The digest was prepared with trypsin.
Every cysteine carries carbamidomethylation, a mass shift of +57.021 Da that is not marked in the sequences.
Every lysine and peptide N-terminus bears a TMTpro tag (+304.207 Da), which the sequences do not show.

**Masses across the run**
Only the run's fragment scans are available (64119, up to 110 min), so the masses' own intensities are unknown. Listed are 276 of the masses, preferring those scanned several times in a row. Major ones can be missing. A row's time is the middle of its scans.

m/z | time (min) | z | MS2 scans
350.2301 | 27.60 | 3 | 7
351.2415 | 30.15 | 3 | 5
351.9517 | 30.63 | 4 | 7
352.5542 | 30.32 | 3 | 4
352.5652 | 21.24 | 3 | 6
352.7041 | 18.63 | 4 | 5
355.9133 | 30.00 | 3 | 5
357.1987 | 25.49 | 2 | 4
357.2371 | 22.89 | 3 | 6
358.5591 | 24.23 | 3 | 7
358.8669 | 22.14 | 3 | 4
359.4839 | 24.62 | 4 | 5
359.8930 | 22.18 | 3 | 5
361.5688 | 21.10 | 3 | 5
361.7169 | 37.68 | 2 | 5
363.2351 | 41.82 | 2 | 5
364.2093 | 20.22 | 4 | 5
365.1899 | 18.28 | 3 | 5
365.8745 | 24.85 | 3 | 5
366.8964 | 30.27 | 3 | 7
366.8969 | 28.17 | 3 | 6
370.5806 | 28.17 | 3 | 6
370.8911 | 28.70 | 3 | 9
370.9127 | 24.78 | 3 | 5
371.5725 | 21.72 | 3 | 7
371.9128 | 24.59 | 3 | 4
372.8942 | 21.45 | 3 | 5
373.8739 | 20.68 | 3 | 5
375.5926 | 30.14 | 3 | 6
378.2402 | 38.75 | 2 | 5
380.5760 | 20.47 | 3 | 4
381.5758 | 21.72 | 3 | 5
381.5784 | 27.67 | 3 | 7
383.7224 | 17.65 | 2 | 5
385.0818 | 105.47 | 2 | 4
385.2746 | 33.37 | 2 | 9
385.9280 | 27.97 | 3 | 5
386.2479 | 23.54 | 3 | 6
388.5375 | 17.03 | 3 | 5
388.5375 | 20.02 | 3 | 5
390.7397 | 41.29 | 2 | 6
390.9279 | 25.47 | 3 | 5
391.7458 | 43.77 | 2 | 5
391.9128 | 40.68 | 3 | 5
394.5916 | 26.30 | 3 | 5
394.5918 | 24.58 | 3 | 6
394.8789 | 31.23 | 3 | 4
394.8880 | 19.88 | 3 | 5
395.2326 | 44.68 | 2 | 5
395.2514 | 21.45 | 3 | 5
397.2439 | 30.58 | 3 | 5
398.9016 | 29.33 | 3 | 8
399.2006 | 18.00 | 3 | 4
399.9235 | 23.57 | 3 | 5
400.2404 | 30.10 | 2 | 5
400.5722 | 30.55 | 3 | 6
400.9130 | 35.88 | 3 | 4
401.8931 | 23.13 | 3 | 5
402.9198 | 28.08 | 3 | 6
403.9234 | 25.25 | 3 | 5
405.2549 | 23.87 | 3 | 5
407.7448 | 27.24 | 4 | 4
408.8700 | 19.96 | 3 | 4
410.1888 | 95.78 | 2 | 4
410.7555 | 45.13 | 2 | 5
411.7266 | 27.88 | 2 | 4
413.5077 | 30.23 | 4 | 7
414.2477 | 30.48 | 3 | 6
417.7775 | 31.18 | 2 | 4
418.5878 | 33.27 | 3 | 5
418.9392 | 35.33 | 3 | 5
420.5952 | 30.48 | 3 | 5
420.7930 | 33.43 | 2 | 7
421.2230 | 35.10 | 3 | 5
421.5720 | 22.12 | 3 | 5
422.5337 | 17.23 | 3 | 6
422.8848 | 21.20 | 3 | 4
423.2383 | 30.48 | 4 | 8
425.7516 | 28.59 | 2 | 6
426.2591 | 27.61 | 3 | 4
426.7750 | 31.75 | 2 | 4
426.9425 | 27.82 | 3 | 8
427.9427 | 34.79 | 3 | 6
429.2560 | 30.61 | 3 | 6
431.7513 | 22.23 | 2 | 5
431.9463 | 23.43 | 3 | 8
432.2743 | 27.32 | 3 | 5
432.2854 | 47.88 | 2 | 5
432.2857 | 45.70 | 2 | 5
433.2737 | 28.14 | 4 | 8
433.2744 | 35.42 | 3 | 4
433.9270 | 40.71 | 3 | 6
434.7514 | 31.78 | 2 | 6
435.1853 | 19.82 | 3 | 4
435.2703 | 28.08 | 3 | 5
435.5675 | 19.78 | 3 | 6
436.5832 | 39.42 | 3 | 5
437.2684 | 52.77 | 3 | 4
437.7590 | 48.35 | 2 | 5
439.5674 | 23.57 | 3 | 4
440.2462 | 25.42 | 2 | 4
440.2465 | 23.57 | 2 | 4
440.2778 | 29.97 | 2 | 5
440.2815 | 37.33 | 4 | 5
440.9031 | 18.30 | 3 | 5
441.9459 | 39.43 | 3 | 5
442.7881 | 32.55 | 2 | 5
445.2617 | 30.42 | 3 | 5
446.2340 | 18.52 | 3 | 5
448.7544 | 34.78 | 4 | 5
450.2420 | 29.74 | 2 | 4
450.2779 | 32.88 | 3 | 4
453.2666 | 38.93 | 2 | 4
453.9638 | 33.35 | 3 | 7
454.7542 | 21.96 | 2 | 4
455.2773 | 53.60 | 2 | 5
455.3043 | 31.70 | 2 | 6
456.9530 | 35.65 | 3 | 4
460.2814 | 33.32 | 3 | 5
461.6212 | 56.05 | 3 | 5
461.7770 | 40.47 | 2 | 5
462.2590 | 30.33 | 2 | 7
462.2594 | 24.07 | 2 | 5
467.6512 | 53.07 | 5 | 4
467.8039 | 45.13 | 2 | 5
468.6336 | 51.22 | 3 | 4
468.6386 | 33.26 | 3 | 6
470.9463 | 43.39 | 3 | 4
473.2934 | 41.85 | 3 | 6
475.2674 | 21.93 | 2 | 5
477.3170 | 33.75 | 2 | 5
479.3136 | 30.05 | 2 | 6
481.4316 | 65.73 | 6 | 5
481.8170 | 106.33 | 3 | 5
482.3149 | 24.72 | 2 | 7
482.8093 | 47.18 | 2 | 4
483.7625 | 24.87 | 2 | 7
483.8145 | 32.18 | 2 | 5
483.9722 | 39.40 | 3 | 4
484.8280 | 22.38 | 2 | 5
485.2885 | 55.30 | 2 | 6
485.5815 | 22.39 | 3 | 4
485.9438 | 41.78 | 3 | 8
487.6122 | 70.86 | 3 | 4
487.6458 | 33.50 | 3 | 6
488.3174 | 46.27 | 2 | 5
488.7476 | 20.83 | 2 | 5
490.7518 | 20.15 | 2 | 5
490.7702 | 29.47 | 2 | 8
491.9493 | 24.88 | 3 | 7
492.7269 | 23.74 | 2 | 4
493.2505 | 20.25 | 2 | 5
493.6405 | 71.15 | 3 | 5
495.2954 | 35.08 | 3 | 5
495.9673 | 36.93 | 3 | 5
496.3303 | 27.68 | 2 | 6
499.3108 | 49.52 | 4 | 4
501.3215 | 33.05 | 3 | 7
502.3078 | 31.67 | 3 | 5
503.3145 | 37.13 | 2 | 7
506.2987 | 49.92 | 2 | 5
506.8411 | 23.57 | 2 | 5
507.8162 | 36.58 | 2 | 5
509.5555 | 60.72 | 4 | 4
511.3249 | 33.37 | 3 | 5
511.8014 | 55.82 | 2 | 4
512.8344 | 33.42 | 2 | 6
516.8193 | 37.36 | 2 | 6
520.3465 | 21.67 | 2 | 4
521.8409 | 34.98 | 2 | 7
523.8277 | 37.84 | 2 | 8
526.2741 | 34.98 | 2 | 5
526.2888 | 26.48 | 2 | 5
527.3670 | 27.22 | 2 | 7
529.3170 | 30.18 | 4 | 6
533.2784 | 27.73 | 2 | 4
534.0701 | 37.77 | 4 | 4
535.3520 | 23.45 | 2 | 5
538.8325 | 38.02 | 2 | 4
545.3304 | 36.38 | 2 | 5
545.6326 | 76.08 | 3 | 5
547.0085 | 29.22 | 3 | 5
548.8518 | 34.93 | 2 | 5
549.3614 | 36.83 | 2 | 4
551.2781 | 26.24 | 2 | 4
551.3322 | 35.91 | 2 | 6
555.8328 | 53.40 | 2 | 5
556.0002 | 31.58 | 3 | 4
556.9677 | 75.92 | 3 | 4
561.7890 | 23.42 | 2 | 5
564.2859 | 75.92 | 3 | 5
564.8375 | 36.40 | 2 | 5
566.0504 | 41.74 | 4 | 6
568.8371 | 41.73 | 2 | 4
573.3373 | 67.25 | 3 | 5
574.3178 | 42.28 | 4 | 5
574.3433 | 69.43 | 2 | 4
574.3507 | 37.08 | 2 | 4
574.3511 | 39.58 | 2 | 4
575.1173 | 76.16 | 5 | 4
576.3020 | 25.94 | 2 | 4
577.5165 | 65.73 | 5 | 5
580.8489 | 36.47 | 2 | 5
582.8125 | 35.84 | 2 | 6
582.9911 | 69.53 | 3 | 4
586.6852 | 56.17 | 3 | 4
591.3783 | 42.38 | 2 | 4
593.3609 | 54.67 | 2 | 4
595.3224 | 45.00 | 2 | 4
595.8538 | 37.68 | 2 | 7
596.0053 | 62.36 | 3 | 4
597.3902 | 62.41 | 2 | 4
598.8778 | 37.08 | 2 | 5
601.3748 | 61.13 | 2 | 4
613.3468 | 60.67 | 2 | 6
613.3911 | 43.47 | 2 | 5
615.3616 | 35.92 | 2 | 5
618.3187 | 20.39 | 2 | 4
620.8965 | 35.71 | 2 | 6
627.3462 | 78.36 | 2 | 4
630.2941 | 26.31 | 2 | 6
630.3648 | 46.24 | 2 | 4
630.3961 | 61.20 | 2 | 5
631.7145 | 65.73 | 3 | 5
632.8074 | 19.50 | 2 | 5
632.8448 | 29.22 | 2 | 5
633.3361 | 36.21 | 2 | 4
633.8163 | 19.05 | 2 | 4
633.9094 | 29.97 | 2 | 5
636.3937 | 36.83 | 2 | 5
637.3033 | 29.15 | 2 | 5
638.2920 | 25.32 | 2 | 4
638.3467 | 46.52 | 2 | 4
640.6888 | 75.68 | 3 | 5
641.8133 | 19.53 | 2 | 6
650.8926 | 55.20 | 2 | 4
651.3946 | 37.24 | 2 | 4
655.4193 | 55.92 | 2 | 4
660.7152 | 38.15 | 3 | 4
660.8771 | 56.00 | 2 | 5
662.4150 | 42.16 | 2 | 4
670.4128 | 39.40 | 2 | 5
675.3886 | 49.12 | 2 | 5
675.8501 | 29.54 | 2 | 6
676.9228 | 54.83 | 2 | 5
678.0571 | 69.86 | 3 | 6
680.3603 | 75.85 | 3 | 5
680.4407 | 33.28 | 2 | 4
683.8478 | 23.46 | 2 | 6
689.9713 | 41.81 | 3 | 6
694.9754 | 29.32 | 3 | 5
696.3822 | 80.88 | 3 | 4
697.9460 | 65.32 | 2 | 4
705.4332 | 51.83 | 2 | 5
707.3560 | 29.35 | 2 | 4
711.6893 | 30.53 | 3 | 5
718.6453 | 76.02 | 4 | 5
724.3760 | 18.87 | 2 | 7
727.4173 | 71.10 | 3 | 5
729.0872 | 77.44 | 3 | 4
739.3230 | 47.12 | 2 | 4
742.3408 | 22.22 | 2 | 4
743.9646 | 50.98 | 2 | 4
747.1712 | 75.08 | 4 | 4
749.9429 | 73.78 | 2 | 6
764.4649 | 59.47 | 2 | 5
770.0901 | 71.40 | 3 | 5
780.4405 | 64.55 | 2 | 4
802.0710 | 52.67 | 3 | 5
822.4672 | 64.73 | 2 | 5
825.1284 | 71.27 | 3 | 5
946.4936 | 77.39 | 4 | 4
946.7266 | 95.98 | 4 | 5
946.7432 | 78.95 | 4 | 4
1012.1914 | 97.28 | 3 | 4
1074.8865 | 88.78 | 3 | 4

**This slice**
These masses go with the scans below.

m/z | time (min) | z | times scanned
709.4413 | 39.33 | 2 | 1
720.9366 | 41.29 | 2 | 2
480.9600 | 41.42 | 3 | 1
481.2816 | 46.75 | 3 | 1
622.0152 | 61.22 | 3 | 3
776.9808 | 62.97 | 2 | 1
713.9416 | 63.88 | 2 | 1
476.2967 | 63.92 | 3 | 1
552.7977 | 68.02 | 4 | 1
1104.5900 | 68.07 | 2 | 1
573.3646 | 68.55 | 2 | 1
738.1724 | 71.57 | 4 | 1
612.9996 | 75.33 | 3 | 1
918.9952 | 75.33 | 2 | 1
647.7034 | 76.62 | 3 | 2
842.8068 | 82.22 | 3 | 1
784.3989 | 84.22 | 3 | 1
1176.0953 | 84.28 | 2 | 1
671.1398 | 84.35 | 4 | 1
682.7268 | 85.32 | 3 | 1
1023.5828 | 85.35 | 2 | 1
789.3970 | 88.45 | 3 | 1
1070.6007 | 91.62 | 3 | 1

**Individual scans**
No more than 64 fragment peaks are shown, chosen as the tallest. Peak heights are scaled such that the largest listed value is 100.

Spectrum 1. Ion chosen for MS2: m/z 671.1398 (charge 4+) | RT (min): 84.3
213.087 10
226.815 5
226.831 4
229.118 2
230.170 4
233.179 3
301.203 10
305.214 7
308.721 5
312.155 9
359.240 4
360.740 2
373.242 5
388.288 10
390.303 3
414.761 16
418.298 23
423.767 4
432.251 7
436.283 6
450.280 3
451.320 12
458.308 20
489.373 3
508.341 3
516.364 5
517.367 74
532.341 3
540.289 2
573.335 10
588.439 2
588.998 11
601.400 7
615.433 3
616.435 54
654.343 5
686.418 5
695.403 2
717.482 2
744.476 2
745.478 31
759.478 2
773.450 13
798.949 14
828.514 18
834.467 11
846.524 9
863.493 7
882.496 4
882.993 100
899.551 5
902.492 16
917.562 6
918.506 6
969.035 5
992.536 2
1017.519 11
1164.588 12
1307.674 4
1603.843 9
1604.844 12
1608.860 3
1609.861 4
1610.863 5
Fragment assignments: 229.118 int(VE), 305.214 tag ion, 359.240 y3, 390.303 a1, 418.298 b1, 458.308 y4, 489.373 a2, 517.367 b2, 573.335 y5, 588.439 a3, 588.998 y13(3+), 601.400 int(PAK), 616.435 b3, 686.418 y6, 695.403 int(KFD), 717.482 a4, 745.478 b4, 759.478 b9(2+), 773.450 y7, 798.949 y11(2+), 828.514 b5-H2O, 834.467 y12(2+), 846.524 b5, 863.493 int(PAKFD), 882.993 y13(2+), 899.551 b6-H2O, 902.492 y8, 917.562 b6, 918.506 y14(2+), 969.035 y15(2+), 992.536 int(PAKFDE), 1017.519 y9, 1164.588 y10
Top hit: LVVETAPAKFDESIDVALR
Match confidence: confident, 99%

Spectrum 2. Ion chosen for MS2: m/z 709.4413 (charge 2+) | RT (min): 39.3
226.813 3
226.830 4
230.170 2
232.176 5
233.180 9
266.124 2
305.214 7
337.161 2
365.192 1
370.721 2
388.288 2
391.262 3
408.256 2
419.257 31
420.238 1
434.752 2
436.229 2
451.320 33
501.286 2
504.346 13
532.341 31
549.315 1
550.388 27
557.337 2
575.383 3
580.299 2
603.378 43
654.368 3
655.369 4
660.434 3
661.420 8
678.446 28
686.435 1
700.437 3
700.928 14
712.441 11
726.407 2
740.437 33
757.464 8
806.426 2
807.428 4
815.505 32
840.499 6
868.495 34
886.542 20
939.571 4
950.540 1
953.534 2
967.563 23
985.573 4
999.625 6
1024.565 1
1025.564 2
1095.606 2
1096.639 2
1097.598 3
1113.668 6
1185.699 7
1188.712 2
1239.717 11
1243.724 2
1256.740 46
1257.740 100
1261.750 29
Fragment assignments: 266.124 int(HQ), 305.214 tag ion, 337.161 int(AHQ), 365.192 int(HQV), 370.721 b4(2+), 391.262 a1, 408.256 y4(2+), 419.257 b1, 434.752 b5(2+), 436.229 int(AHQV), 451.320 y1, 504.346 a2, 532.341 b2, 550.388 y2, 575.383 a3, 603.378 b3, 660.434 y3-H2O, 661.420 y3-NH3, 678.446 y3, 700.437 p-H2O(2+), 700.928 p-NH3(2+), 712.441 a4, 740.437 b4, 815.505 y4, 840.499 a5, 868.495 b5, 886.542 y5, 939.571 a6, 950.540 b6-NH3, 967.563 b6, 999.625 y6
Top hit: NIAHQVK
Match confidence: confident, 99%

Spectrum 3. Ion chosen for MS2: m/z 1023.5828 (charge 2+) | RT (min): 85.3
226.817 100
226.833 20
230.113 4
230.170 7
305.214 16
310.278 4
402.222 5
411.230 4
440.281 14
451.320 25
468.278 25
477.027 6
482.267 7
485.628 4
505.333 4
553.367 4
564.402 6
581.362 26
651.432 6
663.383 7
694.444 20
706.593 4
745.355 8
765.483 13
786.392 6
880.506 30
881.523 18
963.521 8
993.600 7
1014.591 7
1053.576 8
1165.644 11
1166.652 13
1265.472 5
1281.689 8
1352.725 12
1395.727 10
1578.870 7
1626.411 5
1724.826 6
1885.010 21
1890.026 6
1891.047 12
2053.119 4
Fragment assignments: 305.214 tag ion, 440.281 a1, 451.320 y1, 468.278 b1, 553.367 a2, 564.402 y2, 581.362 b2, 651.432 y3, 694.444 b3, 765.483 b4, 880.506 b5, 881.523 y5, 993.600 b6, 1014.591 p-H2O(2+), 1053.576 y7, 1165.644 b8, 1166.652 y8, 1281.689 y9, 1352.725 y10, 1395.727 b10, 1578.870 y12
Top hit: YLLADLGDTESLK
Match confidence: confident, 99%

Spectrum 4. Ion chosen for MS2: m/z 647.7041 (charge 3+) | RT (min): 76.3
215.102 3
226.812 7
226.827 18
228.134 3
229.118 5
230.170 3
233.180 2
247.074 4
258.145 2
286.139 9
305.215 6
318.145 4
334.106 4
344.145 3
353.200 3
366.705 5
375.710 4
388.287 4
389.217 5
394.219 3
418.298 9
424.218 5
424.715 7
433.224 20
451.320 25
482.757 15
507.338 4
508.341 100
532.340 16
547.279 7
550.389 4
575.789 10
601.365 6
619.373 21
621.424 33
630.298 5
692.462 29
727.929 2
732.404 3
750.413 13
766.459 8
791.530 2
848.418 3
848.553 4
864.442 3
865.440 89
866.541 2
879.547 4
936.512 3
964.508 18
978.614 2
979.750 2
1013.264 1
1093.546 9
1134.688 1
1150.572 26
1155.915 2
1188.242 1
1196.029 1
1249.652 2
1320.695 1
Fragment assignments: 215.102 int(DV), 228.134 int(GVA), 229.118 int(VE), 247.074 int(MD), 286.139 int(VEG), 305.215 tag ion, 334.106 int(SMD), 344.145 int(DVE), 418.298 b1, 451.320 y1, 508.341 y2, 532.340 b2, 601.365 b3-H2O, 619.373 b3, 621.424 y3, 692.462 y4, 732.404 b4-H2O, 750.413 b4, 791.530 y5, 848.418 b5-NH3, 848.553 y6, 865.440 b5, 936.512 a6, 964.508 b6, 1093.546 b7, 1150.572 b8, 1249.652 b9
Top hit: LNSMDVEGVALGK
Match confidence: confident, 99%

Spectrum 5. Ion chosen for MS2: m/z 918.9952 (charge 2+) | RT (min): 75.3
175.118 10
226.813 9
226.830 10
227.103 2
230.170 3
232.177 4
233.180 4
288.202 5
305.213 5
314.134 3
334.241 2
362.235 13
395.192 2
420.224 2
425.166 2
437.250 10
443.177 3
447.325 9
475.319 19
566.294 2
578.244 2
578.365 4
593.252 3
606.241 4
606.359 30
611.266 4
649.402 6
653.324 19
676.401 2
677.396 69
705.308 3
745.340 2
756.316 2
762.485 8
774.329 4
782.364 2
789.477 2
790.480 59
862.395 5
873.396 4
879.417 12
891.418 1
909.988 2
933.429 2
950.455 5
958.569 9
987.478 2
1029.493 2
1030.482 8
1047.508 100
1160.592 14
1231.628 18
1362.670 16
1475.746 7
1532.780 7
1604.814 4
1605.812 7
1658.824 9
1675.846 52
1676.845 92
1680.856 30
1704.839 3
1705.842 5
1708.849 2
Fragment assignments: 175.118 y1, 227.103 int(PE), 305.213 tag ion, 314.134 int(PES), 334.241 a1, 362.235 b1, 395.192 int(PAPE), 420.224 y3-NH3, 437.250 y3, 443.177 int(PESE), 447.325 a2, 475.319 b2, 566.294 y4, 578.365 a3, 606.241 int(PESEY), 606.359 b3, 611.266 int(PAPESE), 649.402 a4, 653.324 y5, 677.396 b4, 705.308 int(PESEYV), 762.485 a5, 782.364 y6, 790.480 b5, 862.395 y7-NH3, 879.417 y7, 909.988 p-H2O(2+), 933.429 y8-NH3, 950.455 y8, 958.569 b7, 1029.493 y9-H2O, 1030.482 y9-NH3, 1047.508 y9, 1160.592 y10, 1231.628 y11, 1362.670 y12, 1475.746 y13
Top hit: GLMAIPAPESEYVR
Match confidence: confident, 99%

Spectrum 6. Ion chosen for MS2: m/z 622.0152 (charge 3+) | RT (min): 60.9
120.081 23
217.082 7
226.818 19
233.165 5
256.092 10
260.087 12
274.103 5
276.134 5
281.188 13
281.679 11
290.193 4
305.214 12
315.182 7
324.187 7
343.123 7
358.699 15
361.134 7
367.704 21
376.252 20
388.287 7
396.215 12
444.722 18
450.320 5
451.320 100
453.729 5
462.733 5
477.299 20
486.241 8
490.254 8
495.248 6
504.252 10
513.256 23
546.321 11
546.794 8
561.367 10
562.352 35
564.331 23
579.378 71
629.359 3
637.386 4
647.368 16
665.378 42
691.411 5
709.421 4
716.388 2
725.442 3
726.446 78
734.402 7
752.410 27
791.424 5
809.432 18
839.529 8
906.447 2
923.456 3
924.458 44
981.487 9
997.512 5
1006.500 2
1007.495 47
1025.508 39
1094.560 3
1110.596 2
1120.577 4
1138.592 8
Fragment assignments: 120.081 Imm-F, 217.082 int(DT), 256.092 int(GDT-H2O), 260.087 int(SGD), 274.103 int(GDT), 276.134 int(FQ), 281.679 y2-NH3(2+), 290.193 y2(2+), 305.214 tag ion, 361.134 int(TSGD), 376.252 b1, 451.320 y1, 477.299 b2, 546.321 b3-H2O, 561.367 y2-H2O, 562.352 y2-NH3, 564.331 b3, 579.378 y2, 637.386 a4, 647.368 b4-H2O, 665.378 b4, 709.421 y3-NH3, 726.446 y3, 734.402 b5-H2O, 752.410 b5, 791.424 b6-H2O, 809.432 b6, 839.529 y4, 906.447 b7-H2O, 924.458 b7, 997.512 a8, 1007.495 b8-H2O, 1025.508 b8, 1110.596 a9, 1120.577 b9-H2O, 1138.592 b9
Top hit: ATSTSGDTLFQK
Match confidence: confident, 99%

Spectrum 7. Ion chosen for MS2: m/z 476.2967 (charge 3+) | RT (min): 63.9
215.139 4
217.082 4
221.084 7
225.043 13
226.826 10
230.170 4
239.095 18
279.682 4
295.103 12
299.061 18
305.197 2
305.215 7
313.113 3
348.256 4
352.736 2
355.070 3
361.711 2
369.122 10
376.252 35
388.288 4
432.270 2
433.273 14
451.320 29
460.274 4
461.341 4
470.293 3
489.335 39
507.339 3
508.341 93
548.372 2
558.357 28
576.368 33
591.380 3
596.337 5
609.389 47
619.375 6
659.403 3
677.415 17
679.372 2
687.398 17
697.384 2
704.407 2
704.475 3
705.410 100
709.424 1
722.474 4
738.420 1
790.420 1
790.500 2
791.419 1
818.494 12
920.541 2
Fragment assignments: 215.139 int(LT), 217.082 int(SE), 305.197 y3(2+), 305.215 tag ion, 348.256 a1, 352.736 y4-H2O(2+), 376.252 b1, 451.320 y1, 461.341 a2, 470.293 p-H2O(3+), 489.335 b2, 508.341 y2, 548.372 a3, 558.357 b3-H2O, 576.368 b3, 591.380 y3-H2O, 609.389 y3, 677.415 a4, 687.398 b4-H2O, 705.410 b4, 722.474 y4, 790.500 a5, 818.494 b5, 920.541 y6-H2O
Top hit: AISELTGK
Match confidence: confident, 99%

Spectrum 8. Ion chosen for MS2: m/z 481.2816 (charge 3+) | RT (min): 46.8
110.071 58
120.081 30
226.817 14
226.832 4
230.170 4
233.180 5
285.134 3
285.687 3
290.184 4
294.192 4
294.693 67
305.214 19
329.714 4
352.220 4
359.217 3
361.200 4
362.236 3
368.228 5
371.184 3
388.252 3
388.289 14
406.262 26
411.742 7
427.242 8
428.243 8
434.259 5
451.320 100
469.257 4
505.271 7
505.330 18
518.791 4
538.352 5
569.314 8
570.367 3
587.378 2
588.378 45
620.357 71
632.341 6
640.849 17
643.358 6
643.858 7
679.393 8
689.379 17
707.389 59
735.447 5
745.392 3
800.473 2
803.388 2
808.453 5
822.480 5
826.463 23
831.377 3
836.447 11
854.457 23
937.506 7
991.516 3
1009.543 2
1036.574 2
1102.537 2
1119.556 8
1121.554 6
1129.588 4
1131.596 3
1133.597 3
Fragment assignments: 110.071 Imm-H, 120.081 Imm-F, 285.134 int(FH), 294.693 y2(2+), 305.214 tag ion, 368.228 y3(2+), 406.262 b1, 411.742 y4(2+), 451.320 y1, 469.257 y5(2+), 505.330 b2, 518.791 y6(2+), 570.367 y2-H2O, 588.378 y2, 620.357 b3, 679.393 a4, 689.379 b4-H2O, 707.389 b4, 735.447 y3, 822.480 y4, 826.463 a5, 836.447 b5-H2O, 854.457 b5, 937.506 y5, 991.516 b6, 1036.574 y6
Top hit: TVDSFHK
Match confidence: confident, 99%

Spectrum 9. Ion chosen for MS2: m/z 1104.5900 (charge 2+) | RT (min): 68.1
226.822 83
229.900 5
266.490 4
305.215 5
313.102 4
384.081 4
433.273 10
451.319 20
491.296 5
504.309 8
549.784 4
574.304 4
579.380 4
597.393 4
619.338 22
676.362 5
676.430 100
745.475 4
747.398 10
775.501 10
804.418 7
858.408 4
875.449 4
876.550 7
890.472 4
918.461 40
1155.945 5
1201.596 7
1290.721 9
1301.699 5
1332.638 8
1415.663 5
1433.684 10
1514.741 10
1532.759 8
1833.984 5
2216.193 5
Fragment assignments: 305.215 tag ion, 433.273 b1, 451.319 y1, 504.309 b2, 579.380 y2, 619.338 b3, 676.362 b4, 676.430 y3, 747.398 b5, 775.501 y4, 804.418 b6, 876.550 y5, 890.472 a7, 918.461 b7, 1201.596 b9, 1290.721 y8, 1332.638 b10, 1415.663 b11-H2O, 1433.684 b11, 1514.741 b12-H2O, 1532.759 b12
Top hit: QADGAGNPWMTVPQK
Match confidence: confident, 99%

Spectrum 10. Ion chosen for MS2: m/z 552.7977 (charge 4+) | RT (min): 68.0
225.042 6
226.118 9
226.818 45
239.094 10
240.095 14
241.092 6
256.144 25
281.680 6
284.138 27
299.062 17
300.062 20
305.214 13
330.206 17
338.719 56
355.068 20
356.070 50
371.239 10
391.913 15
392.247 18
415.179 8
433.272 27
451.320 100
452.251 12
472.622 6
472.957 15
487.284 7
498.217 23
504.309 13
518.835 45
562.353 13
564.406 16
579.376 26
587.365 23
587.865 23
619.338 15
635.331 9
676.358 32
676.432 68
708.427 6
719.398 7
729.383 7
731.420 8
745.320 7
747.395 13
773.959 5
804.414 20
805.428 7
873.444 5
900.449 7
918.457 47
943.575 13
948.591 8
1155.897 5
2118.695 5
Same neutral mass as scan 9, at another charge and at about the same time. Recurring here: scan 9's b3, b4, b5, b6, b7, y1, y2 and y3.
Fragment assignments: 226.118 int(PQ), 256.144 int(PW-CO), 281.680 y2-NH3(2+), 284.138 int(PW), 305.214 tag ion, 330.206 y3-NH3(2+), 338.719 y3(2+), 415.179 int(PWM), 433.272 b1, 451.320 y1, 487.284 b2-NH3, 504.309 b2, 562.353 y2-NH3, 579.376 y2, 619.338 b3, 676.358 b4, 676.432 y3, 719.398 a5, 729.383 b5-H2O, 747.395 b5, 804.414 b6, 900.449 b7-H2O, 918.457 b7
Top hit: QADGAGNPWMTVPQK
Match confidence: confident, 99%

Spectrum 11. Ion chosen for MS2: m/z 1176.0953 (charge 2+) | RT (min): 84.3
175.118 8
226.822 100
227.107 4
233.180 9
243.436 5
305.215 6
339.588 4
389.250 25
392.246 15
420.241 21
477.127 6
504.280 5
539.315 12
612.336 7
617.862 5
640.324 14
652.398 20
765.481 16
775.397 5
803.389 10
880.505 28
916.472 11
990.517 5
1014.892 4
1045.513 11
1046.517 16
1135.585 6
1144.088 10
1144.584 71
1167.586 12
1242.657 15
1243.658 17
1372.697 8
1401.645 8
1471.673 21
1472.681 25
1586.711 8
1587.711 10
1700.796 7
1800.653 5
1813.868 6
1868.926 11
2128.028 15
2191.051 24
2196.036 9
Fragment assignments: 175.118 y1, 305.215 tag ion, 389.250 y3, 392.246 b1, 504.280 y4, 539.315 b2, 652.398 b3, 765.481 b4, 880.505 b5, 1167.586 p-NH3(2+), 1471.673 y14, 1472.681 y14+i, 1586.711 y15, 1587.711 y15+i
Top hit: SFLLDAGAEYNGYAADLTR
Match confidence: fairly confident, 90%

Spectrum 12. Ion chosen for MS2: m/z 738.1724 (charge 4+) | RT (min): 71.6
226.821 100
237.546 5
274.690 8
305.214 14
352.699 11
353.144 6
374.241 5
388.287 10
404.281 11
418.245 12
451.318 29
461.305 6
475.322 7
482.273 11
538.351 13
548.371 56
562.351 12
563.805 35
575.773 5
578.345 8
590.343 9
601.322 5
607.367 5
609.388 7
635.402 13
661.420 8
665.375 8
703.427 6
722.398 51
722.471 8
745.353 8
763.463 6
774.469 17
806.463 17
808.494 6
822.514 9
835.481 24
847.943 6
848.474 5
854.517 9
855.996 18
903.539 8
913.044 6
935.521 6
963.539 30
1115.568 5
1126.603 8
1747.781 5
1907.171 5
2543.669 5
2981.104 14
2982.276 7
Fragment assignments: 274.690 y2(2+), 305.214 tag ion, 451.318 y1, 548.371 y2, 578.345 b3, 635.402 y3, 661.420 int(VEK), 665.375 b4, 722.398 b5, 763.463 y5, 806.463 y10(2+), 835.481 b6, 855.996 y11(2+), 963.539 b7, 1126.603 b8
Top hit: TTASGLQYIVEKEGTGASPK
Match confidence: confident, 99%

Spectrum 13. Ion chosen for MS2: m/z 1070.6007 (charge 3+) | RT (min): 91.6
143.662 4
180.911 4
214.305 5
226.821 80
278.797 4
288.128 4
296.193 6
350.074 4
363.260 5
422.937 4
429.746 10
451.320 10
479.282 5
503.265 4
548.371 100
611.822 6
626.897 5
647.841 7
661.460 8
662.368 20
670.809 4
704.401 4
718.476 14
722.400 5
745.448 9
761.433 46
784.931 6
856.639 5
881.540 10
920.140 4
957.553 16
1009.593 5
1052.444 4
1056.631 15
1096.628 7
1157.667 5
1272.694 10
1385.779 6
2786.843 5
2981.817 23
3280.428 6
Fragment assignments: 296.193 int(VPV), 451.320 y1, 548.371 y2, 661.460 y3, 662.368 b3, 718.476 y4, 761.433 b4, 881.540 y5, 957.553 b6, 1009.593 y6, 1056.631 b7, 1096.628 y7, 1157.667 b8, 1272.694 b9, 1385.779 b10
Top hit: ELDVPVVTDLGSGSLVDLSQYGLPK
Match confidence: confident, 99%

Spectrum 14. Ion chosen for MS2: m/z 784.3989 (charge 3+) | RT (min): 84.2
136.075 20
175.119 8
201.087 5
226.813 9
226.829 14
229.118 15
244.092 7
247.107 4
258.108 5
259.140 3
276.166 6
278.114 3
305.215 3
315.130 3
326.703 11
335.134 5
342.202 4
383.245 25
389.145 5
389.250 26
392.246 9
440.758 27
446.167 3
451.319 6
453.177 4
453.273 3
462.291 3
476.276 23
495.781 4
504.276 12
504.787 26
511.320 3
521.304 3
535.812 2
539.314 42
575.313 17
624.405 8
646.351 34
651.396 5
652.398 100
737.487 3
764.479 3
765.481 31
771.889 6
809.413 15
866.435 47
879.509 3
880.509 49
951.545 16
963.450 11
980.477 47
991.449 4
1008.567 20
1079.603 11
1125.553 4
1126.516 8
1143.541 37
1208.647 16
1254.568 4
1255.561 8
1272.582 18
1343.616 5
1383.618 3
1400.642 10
Same neutral mass as scan 11, at another charge and at about the same time. The peaks in common include scan 11's b1, b2, b3, b4, b5, y1, y3 and y4.
Fragment assignments: 136.075 Imm-Y, 175.119 y1, 201.087 int(AE), 229.118 int(LD), 244.092 int(DAG), 258.108 int(GAE), 259.140 y2-NH3, 276.166 y2, 278.114 int(YN), 305.215 tag ion, 315.130 int(DAGA), 335.134 int(YNG), 342.202 int(LLD), 389.250 y3, 392.246 b1, 504.276 y4, 511.320 a2, 521.304 b2-H2O, 539.314 b2, 575.313 y5, 624.405 a3, 646.351 y6, 652.398 b3, 737.487 a4, 765.481 b4, 809.413 y7, 866.435 y8, 880.509 b5, 951.545 b6, 963.450 y9-NH3, 980.477 y9, 1008.567 b7, 1079.603 b8, 1126.516 y10-NH3, 1143.541 y10, 1208.647 b9, 1254.568 y11-H2O, 1255.561 y11-NH3, 1272.582 y11, 1343.616 y12, 1383.618 y13-NH3, 1400.642 y13
Top hit: SFLLDAGAEYNGYAADLTR
Match confidence: confident, 99%

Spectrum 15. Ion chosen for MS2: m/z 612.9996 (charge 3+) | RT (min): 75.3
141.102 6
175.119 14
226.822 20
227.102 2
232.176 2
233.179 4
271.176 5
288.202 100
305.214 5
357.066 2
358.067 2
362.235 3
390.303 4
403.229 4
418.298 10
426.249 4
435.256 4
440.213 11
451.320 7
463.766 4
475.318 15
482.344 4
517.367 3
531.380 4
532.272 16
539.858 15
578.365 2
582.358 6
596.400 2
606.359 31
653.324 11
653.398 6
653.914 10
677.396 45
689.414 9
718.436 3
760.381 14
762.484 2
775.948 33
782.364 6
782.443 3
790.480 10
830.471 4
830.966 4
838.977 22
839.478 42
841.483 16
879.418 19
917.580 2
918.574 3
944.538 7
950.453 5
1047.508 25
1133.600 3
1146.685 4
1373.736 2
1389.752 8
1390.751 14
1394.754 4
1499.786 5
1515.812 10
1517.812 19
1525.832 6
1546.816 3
Same neutral mass as scan 5, at another charge and at about the same time. Shared peaks include scan 5's b4, b5, y1, y5, y6, y7, y8 and y9.
Fragment assignments: 175.119 y1, 305.214 tag ion, 362.235 b1, 440.213 y7(2+), 475.318 b2, 578.365 a3, 606.359 b3, 653.324 y5, 677.396 b4, 762.484 a5, 782.364 y6, 790.480 b5, 879.418 y7, 950.453 y8, 1047.508 y9
Top hit: GLMAIPAPESEYVR
Match confidence: confident, 99%

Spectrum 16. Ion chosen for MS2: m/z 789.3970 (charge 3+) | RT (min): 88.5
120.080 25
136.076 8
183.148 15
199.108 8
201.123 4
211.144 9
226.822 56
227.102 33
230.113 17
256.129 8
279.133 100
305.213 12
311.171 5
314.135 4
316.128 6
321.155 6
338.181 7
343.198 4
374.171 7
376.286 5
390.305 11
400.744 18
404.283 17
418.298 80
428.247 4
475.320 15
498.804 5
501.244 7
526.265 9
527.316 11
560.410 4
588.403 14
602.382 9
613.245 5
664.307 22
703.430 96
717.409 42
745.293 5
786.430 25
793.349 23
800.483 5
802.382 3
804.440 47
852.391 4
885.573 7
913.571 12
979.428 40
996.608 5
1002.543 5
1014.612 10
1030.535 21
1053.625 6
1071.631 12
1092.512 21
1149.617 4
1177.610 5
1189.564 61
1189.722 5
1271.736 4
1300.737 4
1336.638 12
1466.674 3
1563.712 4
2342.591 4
Fragment assignments: 120.080 Imm-F, 136.076 Imm-Y, 183.148 int(PL-CO), 199.108 int(PE-CO), 211.144 int(PL), 227.102 int(PE), 305.213 tag ion, 314.135 int(SPE), 316.128 int(WE), 321.155 y2-NH3, 338.181 y2, 374.171 int(PEF), 390.305 a1, 418.298 b1, 501.244 y3, 526.265 int(PLWE), 602.382 b3, 613.245 int(PSDSPE), 664.307 y4, 717.409 b4, 786.430 b5-H2O, 793.349 y5, 804.440 b5, 852.391 int(PLWEYY), 979.428 y6, 1002.543 a7, 1030.535 b7, 1092.512 y7, 1177.610 b8, 1189.564 y8, 1336.638 y9
Top hit: LPSDSPEFPLWEYYYR
Match confidence: confident, 99%

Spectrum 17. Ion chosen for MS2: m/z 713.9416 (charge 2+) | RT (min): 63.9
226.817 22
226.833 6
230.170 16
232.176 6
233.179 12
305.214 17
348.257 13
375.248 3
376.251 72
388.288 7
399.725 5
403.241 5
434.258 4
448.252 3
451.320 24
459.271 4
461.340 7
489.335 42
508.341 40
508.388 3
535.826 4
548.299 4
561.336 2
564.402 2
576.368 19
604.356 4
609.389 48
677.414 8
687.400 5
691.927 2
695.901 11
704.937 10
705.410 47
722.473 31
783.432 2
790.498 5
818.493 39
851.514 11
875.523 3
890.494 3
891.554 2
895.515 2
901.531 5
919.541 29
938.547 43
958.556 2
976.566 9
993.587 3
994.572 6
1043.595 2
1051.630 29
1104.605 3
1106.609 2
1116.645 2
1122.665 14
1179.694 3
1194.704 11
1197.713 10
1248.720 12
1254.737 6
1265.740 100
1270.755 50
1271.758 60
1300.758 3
The same neutral mass as scan 7, at another charge and at about the same time. The peaks in common include scan 7's b2, b3, b4, b5, y1, y2, y3 and y4.
Fragment assignments: 305.214 tag ion, 348.257 a1, 376.251 b1, 451.320 y1, 461.340 a2, 489.335 b2, 508.341 y2, 576.368 b3, 609.389 y3, 677.414 a4, 687.400 b4-H2O, 704.937 p-H2O(2+), 705.410 b4, 722.473 y4, 790.498 a5, 818.493 b5, 851.514 y5, 901.531 b6-H2O, 919.541 b6, 938.547 y6, 958.556 b7-H2O, 976.566 b7, 1051.630 y7
Top hit: AISELTGK
Match confidence: confident, 99%

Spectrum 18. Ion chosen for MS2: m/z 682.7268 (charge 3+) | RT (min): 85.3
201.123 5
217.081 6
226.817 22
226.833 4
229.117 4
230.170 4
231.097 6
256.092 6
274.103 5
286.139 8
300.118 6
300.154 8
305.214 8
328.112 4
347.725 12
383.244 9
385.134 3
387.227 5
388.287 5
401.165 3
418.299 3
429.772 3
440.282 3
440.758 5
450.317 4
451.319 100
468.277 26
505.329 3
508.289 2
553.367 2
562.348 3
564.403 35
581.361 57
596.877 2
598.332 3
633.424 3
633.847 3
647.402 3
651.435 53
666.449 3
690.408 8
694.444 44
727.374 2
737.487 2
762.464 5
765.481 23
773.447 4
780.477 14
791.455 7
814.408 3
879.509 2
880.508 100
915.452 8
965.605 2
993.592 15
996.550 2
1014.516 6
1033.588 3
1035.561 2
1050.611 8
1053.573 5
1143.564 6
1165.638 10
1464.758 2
The same neutral mass as scan 3, in a different charge state and at about the same time. The peaks in common include scan 3's b4, b5, b6, b8, y1, y2, y3 and y7.
Fragment assignments: 201.123 int(SL), 217.081 int(DT), 229.117 int(DL), 231.097 int(TE), 256.092 int(GDT-H2O), 274.103 int(GDT), 286.139 int(DLG), 300.154 int(LAD), 305.214 tag ion, 401.165 int(DLGD), 440.282 a1, 451.319 y1, 468.277 b1, 553.367 a2, 564.403 y2, 581.361 b2, 633.424 y3-H2O, 651.435 y3, 666.449 a3, 694.444 b3, 737.487 a4, 762.464 y4-H2O, 765.481 b4, 780.477 y4, 880.508 b5, 993.592 b6, 996.550 y6, 1035.561 y7-H2O, 1050.611 b7, 1053.573 y7, 1165.638 b8, 1464.758 b11-H2O
Top hit: YLLADLGDTESLK
Match confidence: confident, 99%

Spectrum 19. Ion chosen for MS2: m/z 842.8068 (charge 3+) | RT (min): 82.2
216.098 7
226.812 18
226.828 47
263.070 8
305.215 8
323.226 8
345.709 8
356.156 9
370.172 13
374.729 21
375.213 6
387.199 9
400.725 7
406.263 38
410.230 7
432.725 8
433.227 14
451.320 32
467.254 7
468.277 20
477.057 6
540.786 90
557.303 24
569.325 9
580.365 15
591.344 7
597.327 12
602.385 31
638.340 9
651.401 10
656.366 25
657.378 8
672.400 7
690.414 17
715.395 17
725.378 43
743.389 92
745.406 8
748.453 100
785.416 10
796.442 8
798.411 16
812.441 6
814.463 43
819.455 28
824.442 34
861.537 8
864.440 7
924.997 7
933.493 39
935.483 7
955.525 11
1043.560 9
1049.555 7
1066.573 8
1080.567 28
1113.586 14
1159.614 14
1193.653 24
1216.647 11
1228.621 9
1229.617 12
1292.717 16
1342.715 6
Fragment assignments: 305.215 tag ion, 374.729 y4(2+), 451.320 y1, 580.365 y2, 591.344 b3, 651.401 y3, 672.400 b4-H2O, 690.414 b4, 748.453 y4, 819.455 b5, 861.537 y5, 933.493 b6, 1080.567 b7, 1193.653 b8, 1292.717 b9
Top hit: AQSVENFLVSQGTLPAEK
Match confidence: confident, 99%

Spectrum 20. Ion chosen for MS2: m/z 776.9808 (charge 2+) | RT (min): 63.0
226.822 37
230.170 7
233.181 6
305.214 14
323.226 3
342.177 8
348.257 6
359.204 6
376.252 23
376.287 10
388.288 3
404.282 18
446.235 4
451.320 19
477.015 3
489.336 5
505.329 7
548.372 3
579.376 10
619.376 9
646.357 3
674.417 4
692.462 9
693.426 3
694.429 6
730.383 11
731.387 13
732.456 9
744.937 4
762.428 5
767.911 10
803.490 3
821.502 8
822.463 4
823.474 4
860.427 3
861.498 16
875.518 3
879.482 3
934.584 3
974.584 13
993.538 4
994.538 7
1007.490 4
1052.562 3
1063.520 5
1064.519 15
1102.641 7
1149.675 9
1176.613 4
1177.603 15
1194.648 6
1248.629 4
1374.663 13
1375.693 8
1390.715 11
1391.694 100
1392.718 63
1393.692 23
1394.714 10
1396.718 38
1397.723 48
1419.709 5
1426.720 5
Fragment assignments: 305.214 tag ion, 376.287 a1, 404.282 b1, 451.320 y1, 505.329 b2, 579.376 y2, 619.376 b3, 692.462 y3, 732.456 b4, 803.490 y4-H2O, 821.502 y4, 861.498 b5, 934.584 y5, 974.584 b6, 1102.641 b7, 1149.675 y7
Top hit: VTNLEIQK
Match confidence: confident, 99%
Another precursor seems to contribute: ALGFEGNLSPSR, 2+, precursor 776.42. Ions: 359.204 y3, 446.235 y4, 489.336 b2, 693.426 b4, 730.383 y7, 822.463 b5, 879.482 b6, 1063.520 y10

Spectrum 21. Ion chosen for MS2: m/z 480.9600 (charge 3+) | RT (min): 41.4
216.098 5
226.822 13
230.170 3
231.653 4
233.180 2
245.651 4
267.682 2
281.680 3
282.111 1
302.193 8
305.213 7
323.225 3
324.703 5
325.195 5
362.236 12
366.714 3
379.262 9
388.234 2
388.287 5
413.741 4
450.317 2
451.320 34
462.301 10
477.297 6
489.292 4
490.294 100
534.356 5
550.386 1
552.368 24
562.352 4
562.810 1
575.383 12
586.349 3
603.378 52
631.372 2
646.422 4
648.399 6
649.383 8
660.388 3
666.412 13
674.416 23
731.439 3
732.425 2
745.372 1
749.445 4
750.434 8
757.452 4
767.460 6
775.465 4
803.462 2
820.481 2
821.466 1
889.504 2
Fragment assignments: 216.098 int(TN), 267.682 y2-H2O(2+), 305.213 tag ion, 324.703 y3-H2O(2+), 325.195 y3-NH3(2+), 362.236 b1, 451.320 y1, 462.301 a2, 490.294 b2, 534.356 y2-H2O, 552.368 y2, 575.383 a3, 586.349 b3-NH3, 603.378 b3, 646.422 a4, 648.399 y3-H2O, 649.383 y3-NH3, 666.412 y3, 674.416 b4, 749.445 y4-H2O, 750.434 y4-NH3, 757.452 b5-H2O, 767.460 y4, 775.465 b5, 820.481 y5-H2O, 821.466 y5-NH3, 889.504 b6
Top hit: GQLATNTK
Match confidence: confident, 99%

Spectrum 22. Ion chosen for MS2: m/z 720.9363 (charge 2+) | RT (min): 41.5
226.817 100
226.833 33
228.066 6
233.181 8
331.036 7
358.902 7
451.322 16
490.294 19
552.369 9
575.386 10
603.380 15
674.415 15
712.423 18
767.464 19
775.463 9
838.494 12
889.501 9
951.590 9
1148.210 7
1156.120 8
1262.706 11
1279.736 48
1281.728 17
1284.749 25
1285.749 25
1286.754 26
Same neutral mass as scan 21, in a different charge state and at about the same time. Shared peaks include that scan's b2, b3, b4, b5, b6, y1, y2 and y4.
Fragment assignments: 451.322 y1, 490.294 b2, 552.369 y2, 575.386 a3, 603.380 b3, 674.415 b4, 712.423 p-NH3(2+), 767.464 y4, 775.463 b5, 838.494 y5, 889.501 b6, 951.590 y6
Top hit: GQLATNTK
Match confidence: confident, 99%

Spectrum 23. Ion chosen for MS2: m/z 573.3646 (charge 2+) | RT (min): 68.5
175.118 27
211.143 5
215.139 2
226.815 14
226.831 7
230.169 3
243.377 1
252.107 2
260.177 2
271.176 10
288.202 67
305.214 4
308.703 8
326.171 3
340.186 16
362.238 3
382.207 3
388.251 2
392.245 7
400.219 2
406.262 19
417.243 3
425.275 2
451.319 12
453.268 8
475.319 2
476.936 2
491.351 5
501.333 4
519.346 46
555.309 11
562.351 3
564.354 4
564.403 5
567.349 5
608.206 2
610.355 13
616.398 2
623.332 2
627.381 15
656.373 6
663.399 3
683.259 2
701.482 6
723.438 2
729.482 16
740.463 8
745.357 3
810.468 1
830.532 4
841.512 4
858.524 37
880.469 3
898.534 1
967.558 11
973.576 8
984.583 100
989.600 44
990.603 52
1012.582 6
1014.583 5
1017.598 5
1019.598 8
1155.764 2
Fragment assignments: 175.118 y1, 211.143 int(LP), 271.176 y2-NH3, 288.202 y2, 305.214 tag ion, 340.186 int(PLE), 400.219 y3-NH3, 406.262 b1, 417.243 y3, 453.268 int(LPLE), 491.351 a2, 501.333 b2-H2O, 519.346 b2, 564.354 p-H2O(2+), 610.355 y5-NH3, 616.398 b3, 627.381 y5, 701.482 a4, 723.438 y6-NH3, 729.482 b4, 740.463 y6, 830.532 a5, 858.524 b5
Top hit: TLPLEIR
Match confidence: leaning, 75%
Other candidates: TIPLEIR - doubtful, 20%
The I/L forms fit the peaks equally well.

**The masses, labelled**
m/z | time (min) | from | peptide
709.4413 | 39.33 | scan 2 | NIAHQVK
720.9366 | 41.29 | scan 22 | GQLATNTK
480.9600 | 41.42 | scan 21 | GQLATNTK
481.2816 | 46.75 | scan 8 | TVDSFHK
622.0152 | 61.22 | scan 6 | ATSTSGDTLFQK
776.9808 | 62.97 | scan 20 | VTNLEIQK
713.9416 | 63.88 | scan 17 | AISELTGK
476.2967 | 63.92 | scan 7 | AISELTGK
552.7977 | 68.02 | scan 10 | QADGAGNPWMTVPQK
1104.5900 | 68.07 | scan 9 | QADGAGNPWMTVPQK
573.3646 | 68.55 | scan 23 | TLPLEIR (I or L uncertain)
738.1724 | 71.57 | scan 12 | TTASGLQYIVEKEGTGASPK
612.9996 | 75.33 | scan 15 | GLMAIPAPESEYVR
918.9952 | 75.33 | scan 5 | GLMAIPAPESEYVR
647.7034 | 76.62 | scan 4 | LNSMDVEGVALGK
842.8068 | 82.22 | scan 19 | AQSVENFLVSQGTLPAEK
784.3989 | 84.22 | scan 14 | SFLLDAGAEYNGYAADLTR
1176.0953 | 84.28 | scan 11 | SFLLDAGAEYNGYAADLTR
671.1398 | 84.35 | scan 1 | LVVETAPAKFDESIDVALR
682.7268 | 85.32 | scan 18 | YLLADLGDTESLK
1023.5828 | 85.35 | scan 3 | YLLADLGDTESLK
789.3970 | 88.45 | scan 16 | LPSDSPEFPLWEYYYR
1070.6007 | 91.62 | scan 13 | ELDVPVVTDLGSGSLVDLSQYGLPK